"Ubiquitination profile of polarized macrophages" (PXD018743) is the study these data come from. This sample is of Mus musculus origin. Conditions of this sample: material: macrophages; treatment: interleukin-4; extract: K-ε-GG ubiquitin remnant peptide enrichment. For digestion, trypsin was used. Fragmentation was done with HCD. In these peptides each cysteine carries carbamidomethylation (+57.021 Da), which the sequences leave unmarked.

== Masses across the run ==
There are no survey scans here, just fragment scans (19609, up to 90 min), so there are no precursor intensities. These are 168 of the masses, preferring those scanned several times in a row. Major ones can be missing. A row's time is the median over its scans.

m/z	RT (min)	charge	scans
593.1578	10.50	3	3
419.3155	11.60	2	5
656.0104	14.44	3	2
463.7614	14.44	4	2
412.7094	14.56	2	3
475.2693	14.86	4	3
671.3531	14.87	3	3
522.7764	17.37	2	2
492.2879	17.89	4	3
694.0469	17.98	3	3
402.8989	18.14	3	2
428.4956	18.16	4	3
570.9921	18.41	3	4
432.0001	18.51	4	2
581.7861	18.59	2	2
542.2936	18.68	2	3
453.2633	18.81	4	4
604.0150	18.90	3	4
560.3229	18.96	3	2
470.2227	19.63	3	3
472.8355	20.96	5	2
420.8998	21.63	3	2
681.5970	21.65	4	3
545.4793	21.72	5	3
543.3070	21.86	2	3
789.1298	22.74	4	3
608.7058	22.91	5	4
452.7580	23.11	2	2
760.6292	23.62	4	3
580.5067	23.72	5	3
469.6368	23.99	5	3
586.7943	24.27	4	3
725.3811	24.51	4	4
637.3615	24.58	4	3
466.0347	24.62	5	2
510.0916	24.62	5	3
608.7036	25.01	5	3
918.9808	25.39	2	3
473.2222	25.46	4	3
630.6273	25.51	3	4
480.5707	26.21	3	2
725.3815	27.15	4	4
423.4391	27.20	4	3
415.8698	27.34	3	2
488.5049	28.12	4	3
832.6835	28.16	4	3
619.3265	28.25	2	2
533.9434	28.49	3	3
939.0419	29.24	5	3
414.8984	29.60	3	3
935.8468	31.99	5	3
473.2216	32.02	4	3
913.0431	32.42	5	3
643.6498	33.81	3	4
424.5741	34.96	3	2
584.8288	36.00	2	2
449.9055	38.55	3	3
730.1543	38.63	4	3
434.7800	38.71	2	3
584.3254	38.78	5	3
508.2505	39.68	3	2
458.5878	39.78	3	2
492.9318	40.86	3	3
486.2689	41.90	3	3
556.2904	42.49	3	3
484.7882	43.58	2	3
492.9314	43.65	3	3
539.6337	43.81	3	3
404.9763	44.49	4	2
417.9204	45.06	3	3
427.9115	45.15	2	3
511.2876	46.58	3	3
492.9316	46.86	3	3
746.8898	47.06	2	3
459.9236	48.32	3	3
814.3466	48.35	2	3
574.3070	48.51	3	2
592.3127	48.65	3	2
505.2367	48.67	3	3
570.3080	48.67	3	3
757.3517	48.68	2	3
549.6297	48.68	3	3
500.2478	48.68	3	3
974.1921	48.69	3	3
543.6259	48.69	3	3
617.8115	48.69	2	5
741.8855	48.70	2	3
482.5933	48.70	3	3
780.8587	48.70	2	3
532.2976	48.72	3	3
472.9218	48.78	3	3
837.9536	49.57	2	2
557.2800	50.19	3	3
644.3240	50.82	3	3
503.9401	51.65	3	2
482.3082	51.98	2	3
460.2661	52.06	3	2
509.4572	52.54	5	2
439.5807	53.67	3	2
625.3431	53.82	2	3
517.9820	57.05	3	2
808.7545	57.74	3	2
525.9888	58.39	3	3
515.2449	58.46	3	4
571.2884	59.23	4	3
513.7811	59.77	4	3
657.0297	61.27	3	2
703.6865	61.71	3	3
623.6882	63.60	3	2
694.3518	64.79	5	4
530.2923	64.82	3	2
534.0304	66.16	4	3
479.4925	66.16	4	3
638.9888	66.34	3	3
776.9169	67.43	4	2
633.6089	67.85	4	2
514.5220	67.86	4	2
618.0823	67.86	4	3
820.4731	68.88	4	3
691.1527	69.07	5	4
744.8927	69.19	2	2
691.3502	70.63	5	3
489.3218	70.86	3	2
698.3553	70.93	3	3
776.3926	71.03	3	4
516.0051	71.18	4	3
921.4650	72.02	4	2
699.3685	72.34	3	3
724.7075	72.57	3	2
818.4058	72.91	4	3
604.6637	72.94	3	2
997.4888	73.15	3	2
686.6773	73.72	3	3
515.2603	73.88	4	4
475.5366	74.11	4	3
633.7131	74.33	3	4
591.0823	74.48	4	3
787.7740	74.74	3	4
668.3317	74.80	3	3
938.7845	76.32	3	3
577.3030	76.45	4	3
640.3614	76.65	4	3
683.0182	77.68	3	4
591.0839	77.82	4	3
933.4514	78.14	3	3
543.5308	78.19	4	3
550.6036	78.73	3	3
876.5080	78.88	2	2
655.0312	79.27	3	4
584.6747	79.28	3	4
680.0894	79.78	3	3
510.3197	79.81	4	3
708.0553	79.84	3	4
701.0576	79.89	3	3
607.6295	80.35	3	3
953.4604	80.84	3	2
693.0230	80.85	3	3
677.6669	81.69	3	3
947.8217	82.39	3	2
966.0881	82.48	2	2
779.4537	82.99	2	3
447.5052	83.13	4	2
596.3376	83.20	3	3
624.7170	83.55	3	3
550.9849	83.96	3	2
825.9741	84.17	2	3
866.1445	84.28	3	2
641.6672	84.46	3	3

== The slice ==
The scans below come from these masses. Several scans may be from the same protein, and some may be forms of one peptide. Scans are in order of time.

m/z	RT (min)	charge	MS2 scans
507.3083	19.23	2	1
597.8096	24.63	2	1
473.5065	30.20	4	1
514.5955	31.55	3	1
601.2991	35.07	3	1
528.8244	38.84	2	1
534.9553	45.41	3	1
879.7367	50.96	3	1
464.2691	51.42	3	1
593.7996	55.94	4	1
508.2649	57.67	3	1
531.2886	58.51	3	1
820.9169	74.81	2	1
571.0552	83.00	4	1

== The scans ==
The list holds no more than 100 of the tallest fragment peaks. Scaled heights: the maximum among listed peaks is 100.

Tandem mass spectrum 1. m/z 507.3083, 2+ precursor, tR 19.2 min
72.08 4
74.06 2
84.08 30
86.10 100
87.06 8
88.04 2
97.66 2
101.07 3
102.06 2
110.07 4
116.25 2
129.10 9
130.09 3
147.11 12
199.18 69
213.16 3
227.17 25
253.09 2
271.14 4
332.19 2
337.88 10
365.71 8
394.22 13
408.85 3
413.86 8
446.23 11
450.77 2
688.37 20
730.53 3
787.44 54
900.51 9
Likeliest peptide: IIVK[+114.0429]NNAK, firm, 99%
From: cAMP-dependent protein kinase type II-alpha regulatory subunit (Prkar2a, P12367) (or a close relative)
Labelled peaks: 147.11 -> y1 +K, 332.19 -> y3 +NA, 446.23 -> y4 +N, 688.37 -> y5 +K[+114.0429], 787.44 -> y6 +V, 394.22 -> y6^2+, 900.51 -> y7 +I, 450.77 -> y7^2+, 227.17 -> b2 +II, 129.10 -> y1-H2O, 130.09 -> y1-NH3, 199.18 -> a2, 213.16 -> int(IV), 72.08 -> Imm-V, 84.08 -> Imm-K-NH3, 86.10 -> Imm-L/I, 87.06 -> Imm-N

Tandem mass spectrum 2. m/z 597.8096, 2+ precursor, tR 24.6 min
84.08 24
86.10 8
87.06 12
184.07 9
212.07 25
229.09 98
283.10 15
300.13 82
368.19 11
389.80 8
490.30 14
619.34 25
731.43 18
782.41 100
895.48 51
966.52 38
Likeliest peptide: NNAIYEK[+114.0429]TK, tentative, 55% or NNAIYEKTK[+114.0429], tentative, 45%
The doubt is over which residue is modified.
From: Transforming growth factor beta-1 proprotein (Tgfb1, P04202)
Labelled peaks for the first candidate: 490.30 -> y3 +K[+114.0429]TK, 619.34 -> y4 +E, 782.41 -> y5 +Y, 895.48 -> y6 +I, 966.52 -> y7 +A, 229.09 -> b2 +NN, 300.13 -> b3 +A, 212.07 -> b2-NH3, 283.10 -> b3-NH3, 87.06 -> a1, 84.08 -> Imm-K-NH3, 86.10 -> Imm-L/I

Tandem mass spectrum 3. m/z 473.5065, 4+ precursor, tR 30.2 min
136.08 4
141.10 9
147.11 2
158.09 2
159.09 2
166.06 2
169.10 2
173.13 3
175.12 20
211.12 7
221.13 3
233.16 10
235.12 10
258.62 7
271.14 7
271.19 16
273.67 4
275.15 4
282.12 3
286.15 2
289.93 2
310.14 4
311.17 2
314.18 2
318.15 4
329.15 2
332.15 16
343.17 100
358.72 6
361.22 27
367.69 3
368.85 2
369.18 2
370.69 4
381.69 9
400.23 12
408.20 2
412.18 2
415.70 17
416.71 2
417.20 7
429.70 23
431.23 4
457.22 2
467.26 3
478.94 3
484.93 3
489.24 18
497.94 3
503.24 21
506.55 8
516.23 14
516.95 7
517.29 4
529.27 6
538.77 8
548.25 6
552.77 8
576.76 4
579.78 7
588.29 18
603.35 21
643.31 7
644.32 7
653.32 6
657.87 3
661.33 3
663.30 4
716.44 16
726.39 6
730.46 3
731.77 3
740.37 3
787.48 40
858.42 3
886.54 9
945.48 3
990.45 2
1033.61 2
Likeliest peptide: ARDPHSGHFVALK[+114.0429]SVR, firm, 99%
From: Cyclin-dependent kinase 4 (Cdk4, P30285)
Labelled peaks: 175.12 -> y1 +R, 361.22 -> y3 +SV, 603.35 -> y4 +K[+114.0429], 716.44 -> y5 +L, 358.72 -> y5^2+, 787.48 -> y6 +A, 886.54 -> y7 +V, 1033.61 -> y8 +F, 657.87 -> y11^2+ +SGH, 726.39 -> y12^2+ +H, 516.95 -> y13^3+ +P, 343.17 -> b3 +ARD, 429.70 -> b8^2+, 503.24 -> b9^2+ +F, 552.77 -> b10^2+ +V, 368.85 -> b10^3+, 588.29 -> b11^2+ +A, 158.09 -> y1-NH3, 211.12 -> b2-NH3, 579.78 -> b11-NH3^2+, 235.12 -> int(PH), 282.12 -> int(HSG), 516.23 -> int(PHSGH), 663.30 -> int(PHSGHF)

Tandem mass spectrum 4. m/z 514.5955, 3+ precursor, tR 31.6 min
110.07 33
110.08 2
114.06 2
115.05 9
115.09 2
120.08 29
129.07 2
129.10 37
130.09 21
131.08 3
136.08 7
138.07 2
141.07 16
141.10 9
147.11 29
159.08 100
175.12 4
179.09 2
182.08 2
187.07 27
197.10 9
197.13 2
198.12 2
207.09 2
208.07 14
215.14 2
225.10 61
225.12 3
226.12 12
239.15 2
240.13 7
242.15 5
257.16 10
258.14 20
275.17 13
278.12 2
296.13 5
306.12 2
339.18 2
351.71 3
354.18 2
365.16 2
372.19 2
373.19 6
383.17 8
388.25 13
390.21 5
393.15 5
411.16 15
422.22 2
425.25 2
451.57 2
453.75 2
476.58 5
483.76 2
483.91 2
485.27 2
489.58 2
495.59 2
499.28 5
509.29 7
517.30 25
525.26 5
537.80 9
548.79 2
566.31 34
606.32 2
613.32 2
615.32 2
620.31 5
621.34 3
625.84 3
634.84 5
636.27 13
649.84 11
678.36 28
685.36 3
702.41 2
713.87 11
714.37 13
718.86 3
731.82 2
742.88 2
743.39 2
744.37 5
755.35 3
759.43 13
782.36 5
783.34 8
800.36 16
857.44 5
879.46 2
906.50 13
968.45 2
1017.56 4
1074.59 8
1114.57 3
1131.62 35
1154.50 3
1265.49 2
Likeliest peptide: DASHPQFK[+114.0429]EIQK, firm, 99%
From: Isochorismatase domain-containing protein 2A (Isoc2a, P85094)
Labelled peaks: 147.11 -> y1 +K, 275.17 -> y2 +Q, 388.25 -> y3 +I, 517.30 -> y4 +E, 759.43 -> y5 +K[+114.0429], 906.50 -> y6 +F, 453.75 -> y6^2+, 1131.62 -> y8 +PQ, 566.31 -> y8^2+, 634.84 -> y9^2+ +H, 678.36 -> y10^2+ +S, 713.87 -> y11^2+ +A, 187.07 -> b2 +DA, 411.16 -> b4 +SH, 636.27 -> b6 +PQ, 783.34 -> b7 +F, 129.10 -> y1-H2O, 130.09 -> y1-NH3, 257.16 -> y2-H2O, 258.14 -> y2-NH3, 499.28 -> y4-H2O, 625.84 -> y9-H2O^2+, 393.15 -> b4-H2O, 383.17 -> b7-H2O^2+, 159.08 -> a2, 755.35 -> a7, 197.10 -> int(SH-CO), 198.12 -> int(PQ-CO), 207.09 -> int(SH-H2O), 225.10 -> int(SH), 226.12 -> int(PQ), 242.15 -> int(IQ), 278.12 -> int(ASH-H2O), 296.13 -> int(ASH), 354.18 -> int(K[+114.0429]E-H2O), 372.19 -> int(K[+114.0429]E), 373.19 -> int(PQF), 390.21 -> int(FK[+114.0429]), 485.27 -> int(K[+114.0429]EI), 744.37 -> int(PQFK[+114.0429]E), 110.07 -> Imm-H, 120.08 -> Imm-F, 714.37 -> y11^2+ iso1

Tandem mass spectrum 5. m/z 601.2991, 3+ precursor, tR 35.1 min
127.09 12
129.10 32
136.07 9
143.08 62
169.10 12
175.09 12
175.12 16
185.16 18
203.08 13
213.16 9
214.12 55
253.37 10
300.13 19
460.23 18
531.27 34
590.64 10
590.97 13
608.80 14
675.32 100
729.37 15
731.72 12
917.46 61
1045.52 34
Likeliest peptide: AAAMANNLQK[+114.0429]GSAGPMR, firm, 99%
From: RNA-binding protein 39 (Rbm39, Q8VH51)
Labelled peaks: 175.12 -> y1 +R, 460.23 -> y4 +GPM, 531.27 -> y5 +A, 675.32 -> y7 +GS, 917.46 -> y8 +K[+114.0429], 1045.52 -> y9 +Q, 729.37 -> y13^2+, 143.08 -> b2 +AA, 214.12 -> b3 +A, 175.09 -> int(AM-CO), 203.08 -> int(AM), 300.13 -> int(ANN)

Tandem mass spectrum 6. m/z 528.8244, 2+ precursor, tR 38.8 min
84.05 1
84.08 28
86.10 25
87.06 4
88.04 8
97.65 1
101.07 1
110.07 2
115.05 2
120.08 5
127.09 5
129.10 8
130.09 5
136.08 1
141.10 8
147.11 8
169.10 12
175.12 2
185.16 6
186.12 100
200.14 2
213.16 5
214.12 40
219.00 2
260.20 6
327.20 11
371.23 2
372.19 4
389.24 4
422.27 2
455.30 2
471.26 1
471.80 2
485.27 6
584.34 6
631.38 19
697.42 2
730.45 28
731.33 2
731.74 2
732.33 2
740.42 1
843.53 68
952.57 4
Likeliest peptide: NVLVK[+114.0429]ELK, firm, 99%
From: TRAF-type zinc finger domain-containing protein 1 (Trafd1, Q3UDK1)
Labelled peaks: 147.11 -> y1 +K, 260.20 -> y2 +L, 389.24 -> y3 +E, 631.38 -> y4 +K[+114.0429], 730.45 -> y5 +V, 843.53 -> y6 +L, 422.27 -> y6^2+, 471.80 -> y7^2+ +V, 214.12 -> b2 +NV, 327.20 -> b3 +L, 129.10 -> y1-H2O, 130.09 -> y1-NH3, 371.23 -> y3-H2O, 87.06 -> a1, 186.12 -> a2, 185.16 -> int(VL-CO), 213.16 -> int(VL), 372.19 -> int(K[+114.0429]E), 455.30 -> int(LVK[+114.0429]), 471.26 -> int(VK[+114.0429]E), 485.27 -> int(K[+114.0429]EL), 584.34 -> int(LVK[+114.0429]E), 84.05 -> Imm-E-H2O, 84.08 -> Imm-K-NH3, 86.10 -> Imm-L/I

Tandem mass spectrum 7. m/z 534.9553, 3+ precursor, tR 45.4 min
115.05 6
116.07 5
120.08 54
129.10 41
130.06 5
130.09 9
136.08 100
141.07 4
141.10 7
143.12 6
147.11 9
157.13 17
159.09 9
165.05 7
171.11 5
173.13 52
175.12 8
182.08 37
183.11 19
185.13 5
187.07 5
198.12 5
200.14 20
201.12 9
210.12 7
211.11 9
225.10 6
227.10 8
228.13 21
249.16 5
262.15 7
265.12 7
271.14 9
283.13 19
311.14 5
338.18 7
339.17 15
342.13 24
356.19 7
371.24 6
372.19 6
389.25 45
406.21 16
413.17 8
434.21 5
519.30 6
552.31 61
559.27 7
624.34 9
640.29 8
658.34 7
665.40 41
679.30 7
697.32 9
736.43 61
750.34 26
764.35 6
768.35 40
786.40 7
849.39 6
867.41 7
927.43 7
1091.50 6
Likeliest peptide: QVQPEDAVALYK[+114.0429]K, firm, 99%
From: Ras-related protein Rab-20 (Rab20, P35295)
Labelled peaks: 147.11 -> y1 +K, 389.25 -> y2 +K[+114.0429], 552.31 -> y3 +Y, 665.40 -> y4 +L, 736.43 -> y5 +A, 624.34 -> y10^2+, 228.13 -> b2 +QV, 356.19 -> b3 +Q, 697.32 -> b6 +PED, 768.35 -> b7 +A, 129.10 -> y1-H2O, 130.09 -> y1-NH3, 371.24 -> y2-H2O, 210.12 -> b2-H2O, 211.11 -> b2-NH3, 338.18 -> b3-H2O, 339.17 -> b3-NH3, 679.30 -> b6-H2O, 750.34 -> b7-H2O, 200.14 -> a2, 143.12 -> int(AV-CO), 157.13 -> int(AL-CO), 171.11 -> int(AV), 185.13 -> int(AL), 187.07 -> int(DA), 227.10 -> int(PE), 342.13 -> int(PED), 406.21 -> int(YK[+114.0429]), 413.17 -> int(PEDA), 136.08 -> Imm-Y

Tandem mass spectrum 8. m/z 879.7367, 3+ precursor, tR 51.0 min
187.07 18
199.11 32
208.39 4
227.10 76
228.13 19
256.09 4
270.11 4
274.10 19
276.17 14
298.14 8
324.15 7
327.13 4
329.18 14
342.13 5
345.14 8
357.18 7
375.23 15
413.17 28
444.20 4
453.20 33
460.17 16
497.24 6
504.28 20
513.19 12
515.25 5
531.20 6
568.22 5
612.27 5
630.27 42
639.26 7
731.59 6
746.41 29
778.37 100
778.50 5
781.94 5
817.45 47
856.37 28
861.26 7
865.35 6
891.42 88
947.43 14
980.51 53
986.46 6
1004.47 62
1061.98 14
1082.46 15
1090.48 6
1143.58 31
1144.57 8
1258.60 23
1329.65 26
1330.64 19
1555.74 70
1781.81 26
Likeliest peptide: VAGESADPEPEPEADYYAK[+114.0429]EVTR, firm, 99%
From: Transforming growth factor beta-1 proprotein (Tgfb1, P04202)
Labelled peaks: 276.17 -> y2 +TR, 375.23 -> y3 +V, 504.28 -> y4 +E, 746.41 -> y5 +K[+114.0429], 817.45 -> y6 +A, 980.51 -> y7 +Y, 1143.58 -> y8 +Y, 1258.60 -> y9 +D, 1329.65 -> y10 +A, 1555.74 -> y12 +PE, 778.37 -> y12^2+, 1781.81 -> y14 +PE, 891.42 -> y14^2+, 1004.47 -> y16^2+ +PE, 1061.98 -> y17^2+ +D, 228.13 -> b3 +VAG, 357.18 -> b4 +E, 515.25 -> b6 +SA, 630.27 -> b7 +D, 856.37 -> b9 +PE, 1082.46 -> b11 +PE, 947.43 -> y15-NH3^2+, 497.24 -> b6-H2O, 612.27 -> b7-H2O, 329.18 -> a4, 187.07 -> int(GE), 199.11 -> int(PE-CO), 227.10 -> int(PE), 256.09 -> int(GES-H2O), 274.10 -> int(GES), 298.14 -> int(PEA), 342.13 -> int(DPE), 345.14 -> int(AGES), 413.17 -> int(ADPE), 453.20 -> int(PEPE), 639.26 -> int(PEPEAD)

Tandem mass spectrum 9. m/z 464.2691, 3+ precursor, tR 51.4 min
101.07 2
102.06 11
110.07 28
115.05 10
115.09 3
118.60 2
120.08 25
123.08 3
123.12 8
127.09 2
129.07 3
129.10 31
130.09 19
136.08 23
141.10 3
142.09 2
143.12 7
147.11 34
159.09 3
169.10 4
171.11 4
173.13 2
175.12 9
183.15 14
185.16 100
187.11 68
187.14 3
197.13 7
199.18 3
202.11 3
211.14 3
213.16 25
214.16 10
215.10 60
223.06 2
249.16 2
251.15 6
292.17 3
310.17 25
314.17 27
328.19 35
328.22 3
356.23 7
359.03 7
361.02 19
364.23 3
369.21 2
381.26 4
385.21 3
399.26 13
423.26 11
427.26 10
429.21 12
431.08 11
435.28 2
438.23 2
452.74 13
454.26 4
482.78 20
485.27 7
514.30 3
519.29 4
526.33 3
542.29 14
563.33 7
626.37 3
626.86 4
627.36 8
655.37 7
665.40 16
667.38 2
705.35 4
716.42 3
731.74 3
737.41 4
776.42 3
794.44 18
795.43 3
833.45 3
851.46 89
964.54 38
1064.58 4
Likeliest peptide: IVDVIGEK[+114.0429]IYK, firm, 99%
From: cAMP-dependent protein kinase type II-alpha regulatory subunit (Prkar2a, P12367)
Labelled peaks: 147.11 -> y1 +K, 310.17 -> y2 +Y, 423.26 -> y3 +I, 665.40 -> y4 +K[+114.0429], 794.44 -> y5 +E, 851.46 -> y6 +G, 964.54 -> y7 +I, 482.78 -> y7^2+, 213.16 -> b2 +IV, 328.19 -> b3 +D, 427.26 -> b4 +V, 129.10 -> y1-H2O, 130.09 -> y1-NH3, 292.17 -> y2-H2O, 776.42 -> y5-H2O, 833.45 -> y6-H2O, 185.16 -> a2, 399.26 -> a4, 143.12 -> int(IG-CO), 171.11 -> int(IG), 187.11 -> int(VD-CO), 215.10 -> int(VD), 314.17 -> int(VDV), 356.23 -> int(K[+114.0429]I), 385.21 -> int(DVIG), 429.21 -> int(GEK[+114.0429]), 485.27 -> int(EK[+114.0429]I), 519.29 -> int(K[+114.0429]IY), 542.29 -> int(IGEK[+114.0429]), 102.06 -> Imm-E, 136.08 -> Imm-Y

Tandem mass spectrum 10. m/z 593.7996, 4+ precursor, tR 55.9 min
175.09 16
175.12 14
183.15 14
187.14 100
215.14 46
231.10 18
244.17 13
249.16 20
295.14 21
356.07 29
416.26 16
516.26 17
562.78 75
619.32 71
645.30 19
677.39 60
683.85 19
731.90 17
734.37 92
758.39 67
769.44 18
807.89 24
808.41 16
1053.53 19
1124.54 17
Likeliest peptide: K[+114.0429]CLELFTELAEDKENYKK, good, 90%
From: Heat shock protein HSP 90-alpha (Hsp90aa1, P07901)
Labelled peaks: 1053.53 -> y8, 1124.54 -> y9 +A, 562.78 -> y9^2+, 619.32 -> y10^2+ +L, 683.85 -> y11^2+ +E, 734.37 -> y12^2+ +T, 807.89 -> y13^2+ +F, 516.26 -> b3 +K[+114.0429]CL, 645.30 -> b4 +E, 758.39 -> b5 +L, 231.10 -> int(TE)

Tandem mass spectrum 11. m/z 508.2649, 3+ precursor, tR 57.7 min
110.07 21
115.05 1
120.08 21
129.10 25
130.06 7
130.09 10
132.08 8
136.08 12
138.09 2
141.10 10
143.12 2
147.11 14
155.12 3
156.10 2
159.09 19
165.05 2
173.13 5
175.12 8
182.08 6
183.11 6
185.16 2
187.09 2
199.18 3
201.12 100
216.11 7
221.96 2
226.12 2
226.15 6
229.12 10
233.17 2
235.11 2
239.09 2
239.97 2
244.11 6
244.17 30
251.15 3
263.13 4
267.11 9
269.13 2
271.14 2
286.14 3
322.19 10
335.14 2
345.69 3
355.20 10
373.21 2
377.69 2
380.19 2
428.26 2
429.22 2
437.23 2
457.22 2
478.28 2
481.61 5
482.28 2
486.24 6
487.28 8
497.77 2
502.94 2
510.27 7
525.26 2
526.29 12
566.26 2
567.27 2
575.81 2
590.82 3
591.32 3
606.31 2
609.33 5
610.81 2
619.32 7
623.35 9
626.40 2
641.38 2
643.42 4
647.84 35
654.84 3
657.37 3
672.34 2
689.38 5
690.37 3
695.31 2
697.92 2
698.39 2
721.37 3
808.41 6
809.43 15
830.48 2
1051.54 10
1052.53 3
Likeliest peptide: DLGWK[+114.0429]WIHEPK, firm, 99%
From: Transforming growth factor beta-1 proprotein (Tgfb1, P04202) (or a close relative)
Labelled peaks: 147.11 -> y1 +K, 244.17 -> y2 +P, 373.21 -> y3 +E, 510.27 -> y4 +H, 623.35 -> y5 +I, 809.43 -> y6 +W, 526.29 -> y7^2+ +K[+114.0429], 619.32 -> y8^2+ +W, 647.84 -> y9^2+ +G, 229.12 -> b2 +DL, 286.14 -> b3 +G, 129.10 -> y1-H2O, 130.09 -> y1-NH3, 226.15 -> y2-H2O, 355.20 -> y3-H2O, 610.81 -> y8-NH3^2+, 201.12 -> a2, 216.11 -> int(GW-CO), 244.11 -> int(GW), 251.15 -> int(IH), 267.11 -> int(HE), 380.19 -> int(IHE), 429.22 -> int(WK[+114.0429]), 437.23 -> int(WIH), 486.24 -> int(GWK[+114.0429]), 110.07 -> Imm-H, 159.09 -> Imm-W

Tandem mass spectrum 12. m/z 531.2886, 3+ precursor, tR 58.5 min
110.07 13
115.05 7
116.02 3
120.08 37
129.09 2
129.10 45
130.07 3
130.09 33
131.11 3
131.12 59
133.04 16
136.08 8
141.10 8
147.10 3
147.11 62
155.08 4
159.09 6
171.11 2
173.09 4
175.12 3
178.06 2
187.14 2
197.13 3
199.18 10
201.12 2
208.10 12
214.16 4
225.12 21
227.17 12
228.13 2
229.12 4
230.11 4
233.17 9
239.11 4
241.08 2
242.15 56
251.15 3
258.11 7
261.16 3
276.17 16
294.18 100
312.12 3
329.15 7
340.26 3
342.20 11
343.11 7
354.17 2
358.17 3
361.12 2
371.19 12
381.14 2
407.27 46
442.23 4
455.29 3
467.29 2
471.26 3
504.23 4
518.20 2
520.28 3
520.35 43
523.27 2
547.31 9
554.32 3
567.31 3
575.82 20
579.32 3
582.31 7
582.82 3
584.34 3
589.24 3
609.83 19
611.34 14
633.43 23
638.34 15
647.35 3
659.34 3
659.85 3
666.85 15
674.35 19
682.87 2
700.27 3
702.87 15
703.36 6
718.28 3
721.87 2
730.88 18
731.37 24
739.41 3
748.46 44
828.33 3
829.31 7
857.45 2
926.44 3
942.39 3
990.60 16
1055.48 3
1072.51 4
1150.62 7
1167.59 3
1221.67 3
Likeliest peptide: LQEACK[+114.0429]DILLFK, firm, 99%
From: cAMP-dependent protein kinase type II-alpha regulatory subunit (Prkar2a, P12367) (or a close relative)
Labelled peaks: 147.11 -> y1 +K, 294.18 -> y2 +F, 407.27 -> y3 +L, 520.35 -> y4 +L, 633.43 -> y5 +I, 748.46 -> y6 +D, 990.60 -> y7 +K[+114.0429], 1150.62 -> y8 +C, 575.82 -> y8^2+, 1221.67 -> y9 +A, 611.34 -> y9^2+, 242.15 -> b2 +LQ, 371.19 -> b3 +E, 442.23 -> b4 +A, 1072.51 -> b8, 129.10 -> y1-H2O, 130.09 -> y1-NH3, 276.17 -> y2-H2O, 567.31 -> y8-NH3^2+, 666.85 -> y10-H2O^2+, 730.88 -> y11-H2O^2+, 731.37 -> y11-NH3^2+, 225.12 -> b2-NH3, 354.17 -> b3-NH3, 942.39 -> b7-NH3, 1055.48 -> b8-NH3, 1167.59 -> b9-H2O, 214.16 -> a2, 199.18 -> int(IL-CO), 201.12 -> int(DI-CO), 227.17 -> int(IL), 229.12 -> int(DI), 230.11 -> int(QE-CO), 233.17 -> int(LF-CO), 258.11 -> int(QE), 261.16 -> int(LF), 329.15 -> int(QEA), 340.26 -> int(ILL), 342.20 -> int(DIL), 343.11 -> int(EAC-H2O), 358.17 -> int(K[+114.0429]D), 361.12 -> int(EAC), 455.29 -> int(DILL), 471.26 -> int(K[+114.0429]DI), 518.20 -> int(CK[+114.0429]D), 584.34 -> int(K[+114.0429]DIL), 589.24 -> int(ACK[+114.0429]D), 120.08 -> Imm-F, 133.04 -> Imm-C(cam)

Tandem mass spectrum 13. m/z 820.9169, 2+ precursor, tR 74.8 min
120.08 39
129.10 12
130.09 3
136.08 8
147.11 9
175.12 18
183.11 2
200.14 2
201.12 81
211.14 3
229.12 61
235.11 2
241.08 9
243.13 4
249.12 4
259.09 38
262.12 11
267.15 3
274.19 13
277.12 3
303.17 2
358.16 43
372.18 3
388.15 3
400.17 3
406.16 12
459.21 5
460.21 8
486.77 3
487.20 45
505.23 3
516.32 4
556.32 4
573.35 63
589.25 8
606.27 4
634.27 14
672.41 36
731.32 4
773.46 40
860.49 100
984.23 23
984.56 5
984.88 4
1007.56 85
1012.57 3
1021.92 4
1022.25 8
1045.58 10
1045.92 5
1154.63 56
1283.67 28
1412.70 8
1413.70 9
Likeliest peptide: DLEEFFSTVGK[+114.0429]VR, firm, 99%
From: RNA-binding protein 39 (Rbm39, Q8VH51)
Labelled peaks: 175.12 -> y1 +R, 274.19 -> y2 +V, 516.32 -> y3 +K[+114.0429], 573.35 -> y4 +G, 672.41 -> y5 +V, 773.46 -> y6 +T, 860.49 -> y7 +S, 1007.56 -> y8 +F, 1154.63 -> y9 +F, 1283.67 -> y10 +E, 1412.70 -> y11 +E, 229.12 -> b2 +DL, 358.16 -> b3 +E, 487.20 -> b4 +E, 634.27 -> b5 +F, 556.32 -> y4-NH3, 201.12 -> a2, 459.21 -> a4, 606.27 -> a5, 235.11 -> int(FS), 241.08 -> int(EE-H2O), 243.13 -> int(LE), 249.12 -> int(EF-CO), 259.09 -> int(EE), 277.12 -> int(EF), 372.18 -> int(LEE), 388.15 -> int(EEF-H2O), 406.16 -> int(EEF), 120.08 -> Imm-F, 1413.70 -> y11 iso1

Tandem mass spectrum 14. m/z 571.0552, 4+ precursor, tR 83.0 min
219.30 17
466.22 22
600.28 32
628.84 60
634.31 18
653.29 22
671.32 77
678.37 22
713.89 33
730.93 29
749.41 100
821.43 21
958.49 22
Likeliest peptide: CPSIAAAIAAVNALHGRWFAGK, good, 90%
From: RNA-binding protein 39 (Rbm39, Q8VH51)
Labelled peaks: 821.43 -> y7, 958.49 -> y8 +H, 628.84 -> y11^2+ +NAL, 678.37 -> y12^2+ +V, 713.89 -> y13^2+ +A, 749.41 -> y14^2+ +A, 600.28 -> b6, 671.32 -> b7 +A, 653.29 -> b7-H2O

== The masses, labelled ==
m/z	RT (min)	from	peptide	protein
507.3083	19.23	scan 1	IIVK[+114.0429]NNAK	Prkar2a (or a close relative)
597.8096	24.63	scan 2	NNAIYEK[+114.0429]TK (site uncertain)	Tgfb1
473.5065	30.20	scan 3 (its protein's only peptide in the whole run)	ARDPHSGHFVALK[+114.0429]SVR	Cdk4 (rests on one peptide)
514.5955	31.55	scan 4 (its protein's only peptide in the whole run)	DASHPQFK[+114.0429]EIQK	Isoc2a (rests on one peptide)
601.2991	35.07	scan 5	AAAMANNLQK[+114.0429]GSAGPMR	Rbm39
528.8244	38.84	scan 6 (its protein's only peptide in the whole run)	NVLVK[+114.0429]ELK	Trafd1 (rests on one peptide)
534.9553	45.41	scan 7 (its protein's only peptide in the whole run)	QVQPEDAVALYK[+114.0429]K	Rab20 (rests on one peptide)
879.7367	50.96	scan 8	VAGESADPEPEPEADYYAK[+114.0429]EVTR	Tgfb1
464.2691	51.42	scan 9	IVDVIGEK[+114.0429]IYK	Prkar2a
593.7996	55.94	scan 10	K[+114.0429]CLELFTELAEDKENYKK	Hsp90aa1
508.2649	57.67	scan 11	DLGWK[+114.0429]WIHEPK	Tgfb1 (or a close relative)
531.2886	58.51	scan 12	LQEACK[+114.0429]DILLFK	Prkar2a (or a close relative)
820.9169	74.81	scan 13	DLEEFFSTVGK[+114.0429]VR	Rbm39
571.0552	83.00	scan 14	CPSIAAAIAAVNALHGRWFAGK	Rbm39

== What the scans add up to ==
- Scans 1, 9 and 12: 3 peptides of cAMP-dependent protein kinase type II-alpha regulatory subunit (Prkar2a, P12367). These scans cover residues 127-138, 237-244 and 270-280 of its 401 residues. 2 of the peptides could also come from a close relative.
- Scans 2, 8 and 11: 3 peptides of Transforming growth factor beta-1 proprotein (Tgfb1, P04202). These scans cover residues 88-110, 117-125 and 305-315 of its 390 residues. 1 of the peptides could also come from a close relative.
- Scans 5, 13 and 14: 3 peptides of RNA-binding protein 39 (Rbm39, Q8VH51). These scans cover residues 168-180, 235-251 and 478-499 of its 530 residues.